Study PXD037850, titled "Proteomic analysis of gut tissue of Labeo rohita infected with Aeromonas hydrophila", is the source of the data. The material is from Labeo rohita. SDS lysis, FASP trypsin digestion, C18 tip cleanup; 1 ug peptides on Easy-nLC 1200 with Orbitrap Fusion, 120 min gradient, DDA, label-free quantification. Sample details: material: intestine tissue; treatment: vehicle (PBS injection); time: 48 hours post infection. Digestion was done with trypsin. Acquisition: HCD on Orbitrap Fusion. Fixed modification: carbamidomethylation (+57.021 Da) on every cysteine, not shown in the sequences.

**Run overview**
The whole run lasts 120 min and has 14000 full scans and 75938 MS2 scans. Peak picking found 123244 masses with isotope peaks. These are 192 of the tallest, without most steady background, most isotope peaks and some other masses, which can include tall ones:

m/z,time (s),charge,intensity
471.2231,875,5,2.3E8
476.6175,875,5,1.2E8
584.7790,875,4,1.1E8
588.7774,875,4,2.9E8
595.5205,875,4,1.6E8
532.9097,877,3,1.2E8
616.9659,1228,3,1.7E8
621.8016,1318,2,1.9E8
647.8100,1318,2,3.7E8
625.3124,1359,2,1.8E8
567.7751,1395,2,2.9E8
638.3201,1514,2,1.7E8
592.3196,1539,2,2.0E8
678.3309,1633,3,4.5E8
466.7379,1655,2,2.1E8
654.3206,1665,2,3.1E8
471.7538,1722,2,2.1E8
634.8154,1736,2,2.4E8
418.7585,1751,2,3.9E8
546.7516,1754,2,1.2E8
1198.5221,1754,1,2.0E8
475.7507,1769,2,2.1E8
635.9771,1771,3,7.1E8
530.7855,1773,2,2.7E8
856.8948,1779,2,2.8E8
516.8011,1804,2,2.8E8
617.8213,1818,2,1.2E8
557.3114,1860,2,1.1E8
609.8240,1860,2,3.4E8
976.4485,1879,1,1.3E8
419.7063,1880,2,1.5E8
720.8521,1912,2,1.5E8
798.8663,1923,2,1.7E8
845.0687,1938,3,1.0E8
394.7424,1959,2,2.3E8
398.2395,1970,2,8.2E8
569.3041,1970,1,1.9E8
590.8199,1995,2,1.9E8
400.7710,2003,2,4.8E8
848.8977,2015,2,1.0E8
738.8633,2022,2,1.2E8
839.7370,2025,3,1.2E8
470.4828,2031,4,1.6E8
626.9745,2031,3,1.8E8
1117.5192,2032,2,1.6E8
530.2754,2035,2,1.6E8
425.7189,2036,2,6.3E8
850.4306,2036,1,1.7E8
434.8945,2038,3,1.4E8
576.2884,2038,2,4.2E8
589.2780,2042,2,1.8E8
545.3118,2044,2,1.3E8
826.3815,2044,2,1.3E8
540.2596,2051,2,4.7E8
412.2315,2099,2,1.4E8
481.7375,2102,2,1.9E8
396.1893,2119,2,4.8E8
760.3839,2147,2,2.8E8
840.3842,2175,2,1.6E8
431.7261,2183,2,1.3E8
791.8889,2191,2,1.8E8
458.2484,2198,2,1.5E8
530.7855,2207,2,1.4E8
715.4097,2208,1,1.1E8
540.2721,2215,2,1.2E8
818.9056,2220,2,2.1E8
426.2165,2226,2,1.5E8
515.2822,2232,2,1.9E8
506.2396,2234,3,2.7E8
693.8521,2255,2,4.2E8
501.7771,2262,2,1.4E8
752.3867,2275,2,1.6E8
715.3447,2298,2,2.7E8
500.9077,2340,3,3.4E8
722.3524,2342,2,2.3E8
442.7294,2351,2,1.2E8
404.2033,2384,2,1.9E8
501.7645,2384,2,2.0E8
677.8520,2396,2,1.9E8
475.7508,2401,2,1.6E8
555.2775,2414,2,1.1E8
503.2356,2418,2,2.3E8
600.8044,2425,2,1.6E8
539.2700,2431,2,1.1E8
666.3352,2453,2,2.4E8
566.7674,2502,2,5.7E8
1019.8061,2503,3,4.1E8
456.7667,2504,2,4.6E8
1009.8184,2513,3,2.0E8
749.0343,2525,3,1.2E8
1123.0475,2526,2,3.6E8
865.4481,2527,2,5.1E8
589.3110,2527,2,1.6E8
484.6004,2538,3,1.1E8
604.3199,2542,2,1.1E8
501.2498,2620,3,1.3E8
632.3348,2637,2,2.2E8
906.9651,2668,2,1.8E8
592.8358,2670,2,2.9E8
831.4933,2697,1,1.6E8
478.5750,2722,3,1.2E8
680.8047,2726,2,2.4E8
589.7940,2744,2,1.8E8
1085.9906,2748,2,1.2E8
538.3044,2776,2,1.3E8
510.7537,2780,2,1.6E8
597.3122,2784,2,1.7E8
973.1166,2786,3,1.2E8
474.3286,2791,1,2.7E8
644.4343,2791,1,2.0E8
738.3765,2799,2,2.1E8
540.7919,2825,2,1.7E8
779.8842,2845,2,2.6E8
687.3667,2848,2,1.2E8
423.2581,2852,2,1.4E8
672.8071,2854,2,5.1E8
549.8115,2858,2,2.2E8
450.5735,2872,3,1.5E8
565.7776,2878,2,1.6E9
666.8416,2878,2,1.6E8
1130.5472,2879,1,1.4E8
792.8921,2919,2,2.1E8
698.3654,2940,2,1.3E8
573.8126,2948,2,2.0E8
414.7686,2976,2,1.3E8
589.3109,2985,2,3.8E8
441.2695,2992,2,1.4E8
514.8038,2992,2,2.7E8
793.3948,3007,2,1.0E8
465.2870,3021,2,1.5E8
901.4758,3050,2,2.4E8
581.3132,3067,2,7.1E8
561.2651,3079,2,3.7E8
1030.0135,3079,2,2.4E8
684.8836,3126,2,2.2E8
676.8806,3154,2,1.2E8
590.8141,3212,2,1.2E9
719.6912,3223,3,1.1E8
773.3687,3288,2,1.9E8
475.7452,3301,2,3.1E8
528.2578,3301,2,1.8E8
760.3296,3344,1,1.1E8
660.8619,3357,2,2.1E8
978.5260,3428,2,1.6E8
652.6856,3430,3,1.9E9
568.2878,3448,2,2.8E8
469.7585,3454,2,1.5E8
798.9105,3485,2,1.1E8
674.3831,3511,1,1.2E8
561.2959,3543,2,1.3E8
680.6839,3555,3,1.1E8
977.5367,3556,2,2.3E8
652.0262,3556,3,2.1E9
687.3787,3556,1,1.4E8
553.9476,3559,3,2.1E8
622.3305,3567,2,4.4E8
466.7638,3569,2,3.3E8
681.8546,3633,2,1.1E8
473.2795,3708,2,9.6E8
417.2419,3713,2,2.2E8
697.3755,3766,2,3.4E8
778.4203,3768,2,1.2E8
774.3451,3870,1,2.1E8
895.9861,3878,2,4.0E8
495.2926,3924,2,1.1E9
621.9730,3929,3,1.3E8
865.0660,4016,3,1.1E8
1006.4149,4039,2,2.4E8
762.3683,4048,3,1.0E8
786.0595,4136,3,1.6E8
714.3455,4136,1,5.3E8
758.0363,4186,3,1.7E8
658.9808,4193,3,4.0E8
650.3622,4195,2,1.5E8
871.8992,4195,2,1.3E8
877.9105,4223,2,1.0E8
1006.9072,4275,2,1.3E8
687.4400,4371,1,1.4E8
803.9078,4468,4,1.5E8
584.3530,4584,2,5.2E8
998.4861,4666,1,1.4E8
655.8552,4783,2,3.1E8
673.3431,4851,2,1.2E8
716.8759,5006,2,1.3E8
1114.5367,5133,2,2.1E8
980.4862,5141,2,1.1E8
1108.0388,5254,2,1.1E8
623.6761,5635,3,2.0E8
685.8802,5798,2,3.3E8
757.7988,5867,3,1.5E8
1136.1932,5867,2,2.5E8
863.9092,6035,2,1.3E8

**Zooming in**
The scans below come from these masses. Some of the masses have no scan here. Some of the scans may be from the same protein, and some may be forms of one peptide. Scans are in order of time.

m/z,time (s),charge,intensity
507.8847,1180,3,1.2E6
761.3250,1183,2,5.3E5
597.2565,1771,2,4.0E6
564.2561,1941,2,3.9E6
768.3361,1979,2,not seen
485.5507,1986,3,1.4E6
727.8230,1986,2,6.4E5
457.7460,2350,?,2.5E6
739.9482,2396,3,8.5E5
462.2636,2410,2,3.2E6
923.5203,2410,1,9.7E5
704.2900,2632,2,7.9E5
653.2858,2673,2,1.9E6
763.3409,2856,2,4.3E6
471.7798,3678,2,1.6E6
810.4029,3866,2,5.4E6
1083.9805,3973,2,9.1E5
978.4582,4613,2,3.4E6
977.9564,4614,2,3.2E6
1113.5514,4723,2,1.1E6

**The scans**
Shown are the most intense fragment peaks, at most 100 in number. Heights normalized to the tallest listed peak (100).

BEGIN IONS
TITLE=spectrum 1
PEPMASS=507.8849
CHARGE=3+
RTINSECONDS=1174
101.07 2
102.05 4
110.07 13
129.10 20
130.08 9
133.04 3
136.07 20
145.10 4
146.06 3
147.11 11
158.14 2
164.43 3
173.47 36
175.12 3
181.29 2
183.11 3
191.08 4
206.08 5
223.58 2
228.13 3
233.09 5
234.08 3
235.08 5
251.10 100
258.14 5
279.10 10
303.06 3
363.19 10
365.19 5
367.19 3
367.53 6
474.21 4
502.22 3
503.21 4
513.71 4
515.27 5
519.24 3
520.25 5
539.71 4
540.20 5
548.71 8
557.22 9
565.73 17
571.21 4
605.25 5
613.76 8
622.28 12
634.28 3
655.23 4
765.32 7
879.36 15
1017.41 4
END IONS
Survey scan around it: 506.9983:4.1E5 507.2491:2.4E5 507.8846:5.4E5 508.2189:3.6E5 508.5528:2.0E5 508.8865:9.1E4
Interpretation: DYINHNNCQSEK
Match confidence: high
Explained peaks:
101.07	imm(Q)
102.05	imm(E)
110.07	imm(H)
129.10	y1-18
130.08	y1-17
133.04	imm(C(cam))
136.07	imm(Y)
147.11	y1
228.13	int. IN
251.10	a2
258.14	y2-18
279.10	b2
363.19	y3
365.19	int. INH
474.21	y4-17
557.22	y9-17^2
565.73	y9^2
613.76	y10-17^2
622.28	y10^2
765.32	y6
879.36	y7

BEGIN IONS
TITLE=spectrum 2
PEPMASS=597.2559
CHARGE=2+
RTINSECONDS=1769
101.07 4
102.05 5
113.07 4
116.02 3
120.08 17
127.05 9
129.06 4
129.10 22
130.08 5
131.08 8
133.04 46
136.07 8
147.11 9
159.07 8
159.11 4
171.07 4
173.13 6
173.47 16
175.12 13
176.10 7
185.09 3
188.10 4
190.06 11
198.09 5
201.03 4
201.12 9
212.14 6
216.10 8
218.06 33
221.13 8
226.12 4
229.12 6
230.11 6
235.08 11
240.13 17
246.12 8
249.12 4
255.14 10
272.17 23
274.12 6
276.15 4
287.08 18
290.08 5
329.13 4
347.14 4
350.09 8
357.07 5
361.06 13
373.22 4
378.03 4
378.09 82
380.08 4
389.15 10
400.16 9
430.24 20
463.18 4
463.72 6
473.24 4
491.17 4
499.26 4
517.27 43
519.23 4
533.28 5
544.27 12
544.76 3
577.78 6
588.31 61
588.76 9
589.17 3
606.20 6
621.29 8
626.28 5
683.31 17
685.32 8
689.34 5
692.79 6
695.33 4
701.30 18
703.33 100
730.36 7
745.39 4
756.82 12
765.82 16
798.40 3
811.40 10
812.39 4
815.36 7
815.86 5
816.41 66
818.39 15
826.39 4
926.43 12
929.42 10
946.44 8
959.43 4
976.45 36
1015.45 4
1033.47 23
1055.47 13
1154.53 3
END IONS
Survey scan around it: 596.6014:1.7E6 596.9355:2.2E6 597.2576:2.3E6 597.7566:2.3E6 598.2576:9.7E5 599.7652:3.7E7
Interpretation: CGCLDASGTPR
Match confidence: high
Explained peaks:
133.04	a1
175.12	y1
190.06	a2
198.09	int. ASG-18
201.12	int. LD-28
216.10	int. ASG
218.06	b2
229.12	int. LD
246.12	int. CL-28
255.14	y2-17
272.17	y2
274.12	int. CL
350.09	a3
373.22	y3
378.09	b3
389.15	int. CLD
430.24	y4
463.18	a4
491.17	b4
499.26	y5-18
517.27	y5
588.31	y6
606.20	b5
685.32	y7-18
703.33	y7
798.40	y8-18
816.41	y8
959.43	y9-17
976.45	y9
1015.45	y10-18
1033.47	y10
Apparently also in the isolation window: GTVECSVEDKGNSSYR [z=3] - b2 159.07, y5 626.28, y6 683.31, y7 811.40, y8 926.43, y9 1055.47, y10 1154.53

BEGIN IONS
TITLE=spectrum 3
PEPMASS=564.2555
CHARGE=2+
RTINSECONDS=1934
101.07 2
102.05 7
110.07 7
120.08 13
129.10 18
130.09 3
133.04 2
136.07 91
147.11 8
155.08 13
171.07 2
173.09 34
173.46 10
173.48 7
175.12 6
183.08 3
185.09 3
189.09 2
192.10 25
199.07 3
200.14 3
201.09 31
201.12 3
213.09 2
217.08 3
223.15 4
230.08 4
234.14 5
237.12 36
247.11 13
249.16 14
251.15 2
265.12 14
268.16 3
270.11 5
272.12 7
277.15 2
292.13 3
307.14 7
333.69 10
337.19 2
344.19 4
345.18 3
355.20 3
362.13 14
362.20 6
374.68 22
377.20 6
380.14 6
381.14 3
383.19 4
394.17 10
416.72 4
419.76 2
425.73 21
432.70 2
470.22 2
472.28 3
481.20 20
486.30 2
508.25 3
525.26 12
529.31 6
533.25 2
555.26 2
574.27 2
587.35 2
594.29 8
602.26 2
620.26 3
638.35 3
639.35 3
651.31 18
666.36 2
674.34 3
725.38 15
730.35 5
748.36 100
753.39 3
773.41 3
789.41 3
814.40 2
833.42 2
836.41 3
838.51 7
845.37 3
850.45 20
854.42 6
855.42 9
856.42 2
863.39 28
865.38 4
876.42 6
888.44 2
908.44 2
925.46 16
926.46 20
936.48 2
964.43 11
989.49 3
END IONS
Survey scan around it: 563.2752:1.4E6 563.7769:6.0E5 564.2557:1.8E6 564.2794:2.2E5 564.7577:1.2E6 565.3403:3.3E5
Interpretation: YTDPGLSSCK
Match confidence: high
Explained peaks:
129.10	y1-18
130.09	y1-17
133.04	imm(C(cam))
136.07	imm(Y)
147.11	y1
155.08	int. PG
185.09	int. DP-28
189.09	int. TD-28
199.07	int. TD-18
201.12	int. LS
213.09	int. DP
217.08	int. TD
237.12	a2
247.11	b2-18
265.12	b2
268.16	int. PGL
270.11	int. DPG
307.14	y2
345.18	int. GLSS
355.20	int. PGLS
362.13	b3-18
374.68	y7^2
380.14	b3
383.19	int. DPGL
394.17	y3
481.20	y4
594.29	y5
602.26	int. PGLSSC
651.31	y6
730.35	y7-18
748.36	y7
845.37	y8-18
863.39	y8
964.43	y9
Apparently also in the isolation window: AEAESLYQSK [z=2] - b2 201.09, y2 234.14, b3 272.12, y3 362.20, y4 525.26, y5 638.35, y6 725.38, y7 854.42, y8 925.46

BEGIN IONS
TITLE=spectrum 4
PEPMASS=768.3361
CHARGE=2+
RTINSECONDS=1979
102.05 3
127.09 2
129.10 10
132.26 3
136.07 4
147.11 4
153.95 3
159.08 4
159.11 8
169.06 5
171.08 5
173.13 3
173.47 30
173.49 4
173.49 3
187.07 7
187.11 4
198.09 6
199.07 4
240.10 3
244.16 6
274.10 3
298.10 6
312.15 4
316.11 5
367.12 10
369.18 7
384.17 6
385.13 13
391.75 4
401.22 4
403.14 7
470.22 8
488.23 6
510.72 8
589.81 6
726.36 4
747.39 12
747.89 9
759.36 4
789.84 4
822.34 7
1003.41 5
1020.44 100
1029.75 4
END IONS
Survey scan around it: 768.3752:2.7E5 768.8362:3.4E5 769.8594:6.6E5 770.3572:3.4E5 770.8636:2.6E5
Interpretation: EGESLPTTNQGCDK
Match confidence: fairly high
Explained peaks:
102.05	a1
129.10	y1-18
147.11	y1
159.08	a2
169.06	b2-18
187.07	b2
298.10	b3-18
316.11	b3
385.13	b4-18
403.14	b4
510.72	y9^2
822.34	y7
1003.41	y9-17
1020.44	y9

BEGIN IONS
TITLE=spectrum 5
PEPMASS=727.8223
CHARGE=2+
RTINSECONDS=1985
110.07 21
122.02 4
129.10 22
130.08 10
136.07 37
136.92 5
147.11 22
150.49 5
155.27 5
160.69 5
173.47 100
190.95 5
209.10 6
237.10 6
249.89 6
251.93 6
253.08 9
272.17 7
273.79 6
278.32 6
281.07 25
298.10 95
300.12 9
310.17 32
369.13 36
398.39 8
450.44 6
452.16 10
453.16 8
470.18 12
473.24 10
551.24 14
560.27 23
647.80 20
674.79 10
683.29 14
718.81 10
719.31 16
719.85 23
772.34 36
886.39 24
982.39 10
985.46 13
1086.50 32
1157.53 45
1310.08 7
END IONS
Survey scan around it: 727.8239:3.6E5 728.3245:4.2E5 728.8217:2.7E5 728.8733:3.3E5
Interpretation: CHATVNPDSYYK
Match confidence: high
Explained peaks:
110.07	imm(H)
129.10	y1-18
130.08	y1-17
136.07	imm(Y)
147.11	y1
209.10	int. HA
298.10	b2
300.12	int. PDS
310.17	y2
369.13	b3
452.16	b4-18
470.18	b4
473.24	y3
551.24	b5-18
560.27	y4
647.80	y11^2
683.29	b6
718.81	p-18^2
719.31	p-17^2
772.34	y6
886.39	y7
982.39	b9
985.46	y8
1086.50	y9
1157.53	y10

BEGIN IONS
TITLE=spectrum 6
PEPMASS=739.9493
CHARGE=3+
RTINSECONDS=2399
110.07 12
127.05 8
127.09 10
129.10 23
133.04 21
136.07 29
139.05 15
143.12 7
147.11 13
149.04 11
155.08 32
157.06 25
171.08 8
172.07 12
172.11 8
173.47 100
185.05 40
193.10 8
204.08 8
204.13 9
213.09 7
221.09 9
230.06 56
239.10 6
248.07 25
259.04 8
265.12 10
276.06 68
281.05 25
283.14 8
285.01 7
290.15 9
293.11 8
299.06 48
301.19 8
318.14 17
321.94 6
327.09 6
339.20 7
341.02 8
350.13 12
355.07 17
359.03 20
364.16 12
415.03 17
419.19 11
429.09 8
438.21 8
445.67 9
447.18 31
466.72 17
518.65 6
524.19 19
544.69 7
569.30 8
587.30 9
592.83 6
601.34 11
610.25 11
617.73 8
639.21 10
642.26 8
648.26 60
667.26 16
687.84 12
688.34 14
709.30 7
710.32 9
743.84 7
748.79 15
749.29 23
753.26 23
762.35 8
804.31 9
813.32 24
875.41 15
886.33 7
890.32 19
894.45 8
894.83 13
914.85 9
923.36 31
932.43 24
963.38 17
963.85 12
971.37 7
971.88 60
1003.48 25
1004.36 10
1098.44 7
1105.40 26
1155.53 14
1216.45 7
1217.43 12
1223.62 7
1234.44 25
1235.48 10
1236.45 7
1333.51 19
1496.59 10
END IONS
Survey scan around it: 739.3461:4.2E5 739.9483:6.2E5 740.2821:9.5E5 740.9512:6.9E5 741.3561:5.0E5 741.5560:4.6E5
Interpretation: CDPGYEYVETNHNDCCGK
Match confidence: high
Explained peaks:
110.07	imm(H)
129.10	y1-18
133.04	a1
136.07	imm(Y)
147.11	y1
204.13	y2
248.07	a2
276.06	b2
318.14	int. PGY
350.13	int. GYE
364.16	y3
445.67	y7^2
447.18	int. PGYE
524.19	y4
544.69	y9-17^2
610.25	int. PGYEY
617.73	y10^2
639.21	y5
648.26	y16^3
667.26	y11^2
748.79	y12^2
749.29	y12^2 13C
753.26	y6
804.31	y13-18^2
813.32	y13^2
886.33	y14-17^2
890.32	y7
894.83	y14^2
914.85	y15-17^2
923.36	y15^2
963.38	y16-17^2
971.88	y16^2
1004.36	y8
1105.40	y9
1216.45	y10-18
1217.43	y10-17
1234.44	y10
1333.51	y11
1496.59	y12

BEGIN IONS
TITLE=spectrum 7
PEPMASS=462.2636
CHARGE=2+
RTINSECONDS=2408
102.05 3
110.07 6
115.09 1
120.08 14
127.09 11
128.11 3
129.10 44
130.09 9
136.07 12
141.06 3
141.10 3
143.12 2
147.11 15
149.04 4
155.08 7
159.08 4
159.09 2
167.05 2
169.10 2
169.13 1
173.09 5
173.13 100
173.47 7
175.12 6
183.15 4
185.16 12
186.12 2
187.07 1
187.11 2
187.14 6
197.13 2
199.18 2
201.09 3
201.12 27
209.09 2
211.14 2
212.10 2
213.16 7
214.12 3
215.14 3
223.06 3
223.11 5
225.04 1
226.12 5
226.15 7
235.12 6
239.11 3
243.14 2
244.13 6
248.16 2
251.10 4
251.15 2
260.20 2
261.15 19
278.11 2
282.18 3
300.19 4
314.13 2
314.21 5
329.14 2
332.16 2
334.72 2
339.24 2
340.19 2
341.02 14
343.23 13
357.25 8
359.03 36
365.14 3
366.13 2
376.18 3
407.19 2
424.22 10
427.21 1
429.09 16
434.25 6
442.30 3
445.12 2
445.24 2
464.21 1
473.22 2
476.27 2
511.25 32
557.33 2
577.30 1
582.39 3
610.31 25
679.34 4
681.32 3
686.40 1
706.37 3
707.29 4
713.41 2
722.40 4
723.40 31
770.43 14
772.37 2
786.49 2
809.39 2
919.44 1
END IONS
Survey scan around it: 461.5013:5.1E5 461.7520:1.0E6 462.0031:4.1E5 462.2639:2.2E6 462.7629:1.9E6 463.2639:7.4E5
Interpretation: SIIVSYNK
Match confidence: high
Explained peaks:
129.10	y1-18
130.09	y1-17
136.07	imm(Y)
147.11	y1
169.10	int. VS-18
173.13	a2
185.16	int. IV-28
187.11	int. VS
201.12	b2
213.16	int. IV
223.11	int. SY-28
243.14	y2-18
244.13	y2-17
251.10	int. SY
261.15	y2
278.11	int. YN
282.18	int. IVS-18
300.19	int. IVS
314.21	b3
365.14	int. SYN
407.19	y3-17
424.22	y3
464.21	int. VSYN
511.25	y4
610.31	y5
706.37	y6-17
723.40	y6
Apparently also in the isolation window: GPGGVDVPVK [z=2] - b2 155.08, b3 212.10, y3 343.23, y4 442.30, y5 557.33, y7 713.41, y8 770.43

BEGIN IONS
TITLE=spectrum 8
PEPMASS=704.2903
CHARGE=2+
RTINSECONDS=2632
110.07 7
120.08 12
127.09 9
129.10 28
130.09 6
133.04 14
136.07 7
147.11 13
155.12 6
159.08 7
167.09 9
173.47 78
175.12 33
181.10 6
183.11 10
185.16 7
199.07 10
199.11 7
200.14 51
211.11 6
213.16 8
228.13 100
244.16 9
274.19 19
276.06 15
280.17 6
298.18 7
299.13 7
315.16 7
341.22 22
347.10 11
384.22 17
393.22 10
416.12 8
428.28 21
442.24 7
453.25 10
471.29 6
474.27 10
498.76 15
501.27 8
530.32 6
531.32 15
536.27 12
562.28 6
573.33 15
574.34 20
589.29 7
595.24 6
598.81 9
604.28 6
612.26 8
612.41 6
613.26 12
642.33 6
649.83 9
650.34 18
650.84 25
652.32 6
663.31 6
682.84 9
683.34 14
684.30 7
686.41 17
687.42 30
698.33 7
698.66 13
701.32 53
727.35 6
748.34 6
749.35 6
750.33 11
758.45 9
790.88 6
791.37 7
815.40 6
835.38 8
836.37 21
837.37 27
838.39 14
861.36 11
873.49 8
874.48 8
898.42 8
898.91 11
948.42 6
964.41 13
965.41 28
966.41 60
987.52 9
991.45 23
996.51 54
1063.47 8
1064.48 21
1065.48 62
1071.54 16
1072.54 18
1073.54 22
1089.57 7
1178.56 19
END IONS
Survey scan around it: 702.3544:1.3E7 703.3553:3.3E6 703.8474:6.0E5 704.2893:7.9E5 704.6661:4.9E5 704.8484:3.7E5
Interpretation: CDASLCPPMDNK
Match confidence: fairly high
Explained peaks:
129.10	y1-18
130.09	y1-17
133.04	a1
147.11	y1
276.06	b2
347.10	b3
416.12	b4-18
604.28	y5
684.30	y6-17
701.32	y6
861.36	y7

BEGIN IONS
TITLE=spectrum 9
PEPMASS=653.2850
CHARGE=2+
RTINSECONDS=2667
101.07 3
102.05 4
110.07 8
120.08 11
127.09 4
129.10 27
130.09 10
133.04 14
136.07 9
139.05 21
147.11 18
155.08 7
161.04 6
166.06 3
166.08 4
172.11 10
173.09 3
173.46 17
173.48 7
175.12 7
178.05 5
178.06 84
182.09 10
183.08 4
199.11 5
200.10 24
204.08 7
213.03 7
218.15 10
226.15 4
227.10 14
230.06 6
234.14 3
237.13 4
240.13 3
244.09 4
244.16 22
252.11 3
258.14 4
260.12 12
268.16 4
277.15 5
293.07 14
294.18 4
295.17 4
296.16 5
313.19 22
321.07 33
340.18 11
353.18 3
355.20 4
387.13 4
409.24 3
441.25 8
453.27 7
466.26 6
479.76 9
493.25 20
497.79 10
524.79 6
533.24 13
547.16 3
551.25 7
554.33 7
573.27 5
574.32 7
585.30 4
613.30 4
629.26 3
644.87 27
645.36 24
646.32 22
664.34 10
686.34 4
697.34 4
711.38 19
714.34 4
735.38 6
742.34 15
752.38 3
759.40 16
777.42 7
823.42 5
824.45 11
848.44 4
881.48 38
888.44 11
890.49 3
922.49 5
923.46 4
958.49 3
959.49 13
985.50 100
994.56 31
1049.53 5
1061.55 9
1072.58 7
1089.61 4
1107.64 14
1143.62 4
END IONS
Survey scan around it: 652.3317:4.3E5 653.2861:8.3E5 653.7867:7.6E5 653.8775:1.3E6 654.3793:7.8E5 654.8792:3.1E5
Interpretation: CCPEIICEPK
Match confidence: high
Explained peaks:
102.05	imm(E)
129.10	y1-18
130.09	y1-17
133.04	a1
147.11	y1
226.15	y2-18
244.16	y2
293.07	a2
321.07	b2
340.18	int. PEI
355.20	y3-18
387.13	int. CPE
453.27	int. PEII
493.25	y8^2
533.24	y4
547.16	b4
573.27	y9^2
613.30	int. PEIIC
646.32	y5
742.34	int. PEIICE
759.40	y6
888.44	y7
985.50	y8
Apparently also in the isolation window: QAILGIHNEIAK [z=2] - b2 200.10, y2 218.15, b3 313.19, y5 574.32, y6 711.38, y8 881.48, y9 994.56, y10 1107.64

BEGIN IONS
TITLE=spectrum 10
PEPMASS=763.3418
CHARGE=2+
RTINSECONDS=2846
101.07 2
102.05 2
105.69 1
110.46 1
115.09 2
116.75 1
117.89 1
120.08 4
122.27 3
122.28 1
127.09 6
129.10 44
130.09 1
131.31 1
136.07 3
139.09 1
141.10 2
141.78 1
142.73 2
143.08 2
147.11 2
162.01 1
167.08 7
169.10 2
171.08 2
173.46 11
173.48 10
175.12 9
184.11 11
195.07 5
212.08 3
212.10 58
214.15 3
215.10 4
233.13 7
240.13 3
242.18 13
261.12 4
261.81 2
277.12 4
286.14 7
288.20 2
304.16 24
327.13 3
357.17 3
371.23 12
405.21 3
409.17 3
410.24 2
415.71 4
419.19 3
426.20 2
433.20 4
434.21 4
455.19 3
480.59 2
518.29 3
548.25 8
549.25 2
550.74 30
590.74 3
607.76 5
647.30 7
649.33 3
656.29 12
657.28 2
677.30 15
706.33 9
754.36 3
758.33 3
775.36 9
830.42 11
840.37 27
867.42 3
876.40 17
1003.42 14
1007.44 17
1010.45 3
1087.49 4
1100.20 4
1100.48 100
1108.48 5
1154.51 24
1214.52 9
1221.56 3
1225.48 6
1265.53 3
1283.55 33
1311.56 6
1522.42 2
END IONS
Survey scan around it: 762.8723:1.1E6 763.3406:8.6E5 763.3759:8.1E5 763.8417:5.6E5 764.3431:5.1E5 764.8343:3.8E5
Interpretation: VDPNPYYENCVR
Match confidence: high
Explained peaks:
102.05	imm(E)
136.07	imm(Y)
175.12	y1
215.10	b2
327.13	int. DPN
409.17	b4-17
434.21	y3
548.25	y4
550.74	y8^2
607.76	y9^2
656.29	y10^2
677.30	y5
840.37	y6
1003.42	y7
1100.48	y8
1214.52	y9
1311.56	y10

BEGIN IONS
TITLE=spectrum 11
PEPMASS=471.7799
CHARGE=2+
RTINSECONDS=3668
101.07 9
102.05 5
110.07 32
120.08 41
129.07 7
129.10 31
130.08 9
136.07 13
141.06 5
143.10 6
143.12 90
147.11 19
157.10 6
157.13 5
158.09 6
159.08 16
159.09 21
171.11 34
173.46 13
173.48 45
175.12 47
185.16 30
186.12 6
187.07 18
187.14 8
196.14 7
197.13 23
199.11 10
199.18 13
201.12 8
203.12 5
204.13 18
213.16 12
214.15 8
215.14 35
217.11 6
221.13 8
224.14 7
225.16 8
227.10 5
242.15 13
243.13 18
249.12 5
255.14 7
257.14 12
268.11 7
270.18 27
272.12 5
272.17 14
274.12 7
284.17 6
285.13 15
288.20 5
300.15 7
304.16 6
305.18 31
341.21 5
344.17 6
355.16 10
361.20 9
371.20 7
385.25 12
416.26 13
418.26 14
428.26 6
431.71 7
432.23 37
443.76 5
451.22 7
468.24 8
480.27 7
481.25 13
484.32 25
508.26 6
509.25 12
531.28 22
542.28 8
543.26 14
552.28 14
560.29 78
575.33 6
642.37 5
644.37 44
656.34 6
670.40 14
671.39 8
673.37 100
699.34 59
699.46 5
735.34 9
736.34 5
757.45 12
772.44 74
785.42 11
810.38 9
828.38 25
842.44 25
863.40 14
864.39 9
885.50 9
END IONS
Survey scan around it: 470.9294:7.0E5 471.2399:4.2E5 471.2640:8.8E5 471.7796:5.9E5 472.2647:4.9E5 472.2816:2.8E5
Interpretation: GIVLQAWR
Match confidence: high
Explained peaks:
101.07	imm(Q)
143.12	a2
158.09	y1-17
159.09	imm(W)
171.11	b2
175.12	y1
270.18	b3
341.21	int. VLQ
344.17	y2-17
361.20	y2
432.23	y3
542.28	y4-18
543.26	y4-17
560.29	y4
656.34	y5-17
673.37	y5
772.44	y6
Apparently also in the isolation window: VGDWVIPR [z=2] - b2 157.10, b3 272.12, y2 272.17, y3 385.25, y4 484.32, y5 670.40, y6 785.42, y7 842.44

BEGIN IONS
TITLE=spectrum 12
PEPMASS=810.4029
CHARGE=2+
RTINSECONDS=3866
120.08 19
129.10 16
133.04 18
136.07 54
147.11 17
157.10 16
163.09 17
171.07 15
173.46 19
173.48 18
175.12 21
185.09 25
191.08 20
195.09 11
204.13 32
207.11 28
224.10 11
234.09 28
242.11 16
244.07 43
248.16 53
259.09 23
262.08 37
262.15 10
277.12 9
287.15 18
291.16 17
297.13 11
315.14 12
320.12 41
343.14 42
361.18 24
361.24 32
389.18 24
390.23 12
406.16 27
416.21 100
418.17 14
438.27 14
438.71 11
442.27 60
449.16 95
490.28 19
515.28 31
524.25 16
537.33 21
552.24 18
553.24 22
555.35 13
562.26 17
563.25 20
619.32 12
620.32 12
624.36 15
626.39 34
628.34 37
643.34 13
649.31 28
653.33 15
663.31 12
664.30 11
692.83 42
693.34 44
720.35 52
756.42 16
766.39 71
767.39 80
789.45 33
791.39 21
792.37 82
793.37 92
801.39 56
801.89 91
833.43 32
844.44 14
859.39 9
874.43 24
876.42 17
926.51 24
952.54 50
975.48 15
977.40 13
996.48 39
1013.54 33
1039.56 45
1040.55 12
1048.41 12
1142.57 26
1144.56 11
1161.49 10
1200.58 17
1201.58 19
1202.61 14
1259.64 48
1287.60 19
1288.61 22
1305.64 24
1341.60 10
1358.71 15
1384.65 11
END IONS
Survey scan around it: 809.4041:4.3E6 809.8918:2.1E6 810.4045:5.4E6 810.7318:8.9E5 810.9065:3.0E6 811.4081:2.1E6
Interpretation: CTVGYSPVLQVPDGK
Match confidence: fairly high
Explained peaks:
129.10	y1-18
133.04	a1
136.07	imm(Y)
147.11	y1
204.13	y2
234.09	a2
244.07	b2-18
262.08	b2
343.14	b3-18
416.21	y4
418.17	b4
438.27	int. PVLQ
515.28	y5
537.33	int. PVLQV
643.34	y6
756.42	y7
801.39	p-18^2
801.89	p-17^2
952.54	y9
1039.56	y10
1259.64	y12
1358.71	y13
Apparently also in the isolation window: YAPSGFYIASGDVSGK [z=2] - y3 291.16, y4 390.23, y7 649.31, y8 720.35, y9 833.43, y10 996.48, y12 1200.58, y13 1287.60

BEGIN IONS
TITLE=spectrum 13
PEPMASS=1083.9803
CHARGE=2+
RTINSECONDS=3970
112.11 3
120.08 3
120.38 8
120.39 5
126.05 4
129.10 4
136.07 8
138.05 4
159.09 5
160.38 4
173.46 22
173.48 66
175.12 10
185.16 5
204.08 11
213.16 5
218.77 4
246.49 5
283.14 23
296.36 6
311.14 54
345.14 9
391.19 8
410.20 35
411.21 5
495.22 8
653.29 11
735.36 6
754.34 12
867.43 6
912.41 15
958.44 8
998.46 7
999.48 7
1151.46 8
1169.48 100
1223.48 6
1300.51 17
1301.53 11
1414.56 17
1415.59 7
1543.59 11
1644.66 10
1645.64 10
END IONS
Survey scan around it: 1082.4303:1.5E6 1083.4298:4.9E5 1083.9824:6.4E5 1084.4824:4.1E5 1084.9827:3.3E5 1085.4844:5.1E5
Interpretation: FYVITENMPCGTTGTTCSK
Match confidence: high
Explained peaks:
120.08	imm(F)
129.10	y1-18
136.07	imm(Y)
185.16	int. VI-28
213.16	int. VI
283.14	a2
311.14	b2
345.14	int. TEN
410.20	b3
495.22	y4
653.29	y6
735.36	b6-18
754.34	y7
867.43	b7
912.41	y9
998.46	b8
1151.46	y11-18
1169.48	y11
1300.51	y12
1414.56	y13
1543.59	y14
1644.66	y15

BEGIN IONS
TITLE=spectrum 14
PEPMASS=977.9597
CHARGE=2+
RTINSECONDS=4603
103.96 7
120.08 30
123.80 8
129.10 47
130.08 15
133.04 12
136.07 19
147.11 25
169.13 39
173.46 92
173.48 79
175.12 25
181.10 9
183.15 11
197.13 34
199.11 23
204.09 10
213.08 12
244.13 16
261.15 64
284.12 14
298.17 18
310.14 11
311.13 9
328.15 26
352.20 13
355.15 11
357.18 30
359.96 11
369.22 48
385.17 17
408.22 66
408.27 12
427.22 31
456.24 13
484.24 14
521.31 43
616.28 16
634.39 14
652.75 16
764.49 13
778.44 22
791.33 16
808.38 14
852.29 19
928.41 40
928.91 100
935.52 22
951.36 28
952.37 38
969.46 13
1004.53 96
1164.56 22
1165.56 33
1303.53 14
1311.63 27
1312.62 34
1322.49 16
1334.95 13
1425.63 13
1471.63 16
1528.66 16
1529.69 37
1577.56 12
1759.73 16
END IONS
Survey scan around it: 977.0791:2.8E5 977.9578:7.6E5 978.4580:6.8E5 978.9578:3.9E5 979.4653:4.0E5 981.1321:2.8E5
Interpretation: VPTEGCFCPEGSLLFNK
Match confidence: high
Explained peaks:
120.08	imm(F)
129.10	y1-18
130.08	y1-17
133.04	imm(C(cam))
147.11	y1
169.13	a2
181.10	int. PT-18
197.13	b2
199.11	int. PT
244.13	y2-17
261.15	y2
284.12	int. PEG
298.17	b3
310.14	int. PTE-18
328.15	int. PTE
385.17	int. PTEG
408.22	y3
427.22	b4
456.24	a5
484.24	b5
521.31	y4
634.39	y5
778.44	y7
791.33	b7
928.41	y16^2
951.36	b8
1004.53	y9
1164.56	y10
1311.63	y11
1528.66	y13

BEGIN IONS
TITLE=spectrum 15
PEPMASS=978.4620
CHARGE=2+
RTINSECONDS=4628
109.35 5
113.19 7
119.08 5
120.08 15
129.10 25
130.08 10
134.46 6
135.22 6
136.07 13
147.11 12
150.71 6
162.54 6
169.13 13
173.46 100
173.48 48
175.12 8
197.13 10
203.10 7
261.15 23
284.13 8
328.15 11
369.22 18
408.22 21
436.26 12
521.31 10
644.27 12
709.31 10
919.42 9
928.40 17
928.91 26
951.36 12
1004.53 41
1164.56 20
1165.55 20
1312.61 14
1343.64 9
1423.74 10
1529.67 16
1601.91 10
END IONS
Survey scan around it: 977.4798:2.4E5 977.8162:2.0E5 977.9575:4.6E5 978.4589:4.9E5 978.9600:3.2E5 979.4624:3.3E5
Interpretation: VPTEGCFCPEGSLLFNK as its M+1 isotope
Match confidence: high
Explained peaks:
120.08	imm(F)
129.10	y1-18
130.08	y1-17
147.11	y1
169.13	a2
197.13	b2
261.15	y2
328.15	int. PTE
408.22	y3
521.31	y4
644.27	b6
919.42	y16-18^2
928.40	y16^2
928.91	y16^2 13C
951.36	b8
1004.53	y9
1164.56	y10
1529.67	b14-18

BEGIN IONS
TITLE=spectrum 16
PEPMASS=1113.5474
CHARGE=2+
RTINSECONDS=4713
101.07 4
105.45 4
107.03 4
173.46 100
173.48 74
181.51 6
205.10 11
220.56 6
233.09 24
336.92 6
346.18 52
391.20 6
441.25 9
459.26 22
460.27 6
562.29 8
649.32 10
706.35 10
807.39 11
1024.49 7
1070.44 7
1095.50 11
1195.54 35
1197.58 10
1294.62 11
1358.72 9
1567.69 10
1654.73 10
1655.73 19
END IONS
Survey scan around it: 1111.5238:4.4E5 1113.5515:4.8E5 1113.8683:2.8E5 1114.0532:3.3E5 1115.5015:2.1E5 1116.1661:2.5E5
Interpretation: TMLLLSDGTVTATDTGSGPNFK
Match confidence: fairly high
Explained peaks:
205.10	a2
233.09	b2
346.18	b3
391.20	y3-17
441.25	b4-18
459.26	b4
562.29	y5
649.32	y6
706.35	y7
807.39	y8
1195.54	y12
1294.62	y13
1567.69	y16
1654.73	y17
1655.73	y17 13C

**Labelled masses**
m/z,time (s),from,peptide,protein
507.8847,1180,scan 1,DYINHNNCQSEK,Mucin-2 (A0ABQ8LCS0)
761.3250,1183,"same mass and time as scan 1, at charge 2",DYINHNNCQSEK,Mucin-2 (A0ABQ8LCS0)
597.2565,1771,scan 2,CGCLDASGTPR,Mucin-2 (A0ABQ8LCS0)
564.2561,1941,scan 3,YTDPGLSSCK,Mucin-2 (A0ABQ8LCS0)
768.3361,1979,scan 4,EGESLPTTNQGCDK,Mucin-2 (A0ABQ8LCS0)
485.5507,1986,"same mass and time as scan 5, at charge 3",CHATVNPDSYYK,Mucin-2 (A0ABQ8LCS0)
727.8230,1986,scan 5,CHATVNPDSYYK,Mucin-2 (A0ABQ8LCS0)
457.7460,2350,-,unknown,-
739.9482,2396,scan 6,CDPGYEYVETNHNDCCGK,Mucin-2 (A0ABQ8LCS0)
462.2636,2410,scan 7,SIIVSYNK,Mucin-2 (A0ABQ8LCS0)
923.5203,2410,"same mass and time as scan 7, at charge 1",SIIVSYNK,Mucin-2 (A0ABQ8LCS0)
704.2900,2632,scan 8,CDASLCPPMDNK,Mucin-2 (A0ABQ8LCS0)
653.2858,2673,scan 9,CCPEIICEPK,Mucin-2 (A0ABQ8LCS0)
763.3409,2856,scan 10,VDPNPYYENCVR,Mucin-2 (A0ABQ8LCS0)
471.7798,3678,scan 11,GIVLQAWR,Mucin-2 (A0ABQ8LCS0)
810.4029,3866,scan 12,CTVGYSPVLQVPDGK,Mucin-2 (A0ABQ8LCS0)
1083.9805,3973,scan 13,FYVITENMPCGTTGTTCSK,Mucin-2 (A0ABQ8LCS0)
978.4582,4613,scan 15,VPTEGCFCPEGSLLFNK as its M+1 isotope,Mucin-2 (A0ABQ8LCS0)
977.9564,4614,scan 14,VPTEGCFCPEGSLLFNK,Mucin-2 (A0ABQ8LCS0)
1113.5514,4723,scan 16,TMLLLSDGTVTATDTGSGPNFK,Mucin-2 (A0ABQ8LCS0)

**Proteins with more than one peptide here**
- Scans 1, 2, 3, 4, 5, 6, 7, 8, 9, 10, 11, 12, 13, 14, 15 and 16: 15 peptides of Mucin-2 (H4Q32_018639, A0ABQ8LCS0). These scans cover residues 529-540, 571-578, 790-808, 817-838, 956-967, 1812-1819, 2036-2052, 2061-2071, 2133-2169, 2219-2236, 2255-2268, 2325-2336 and 2353-2362 of its 2402 residues.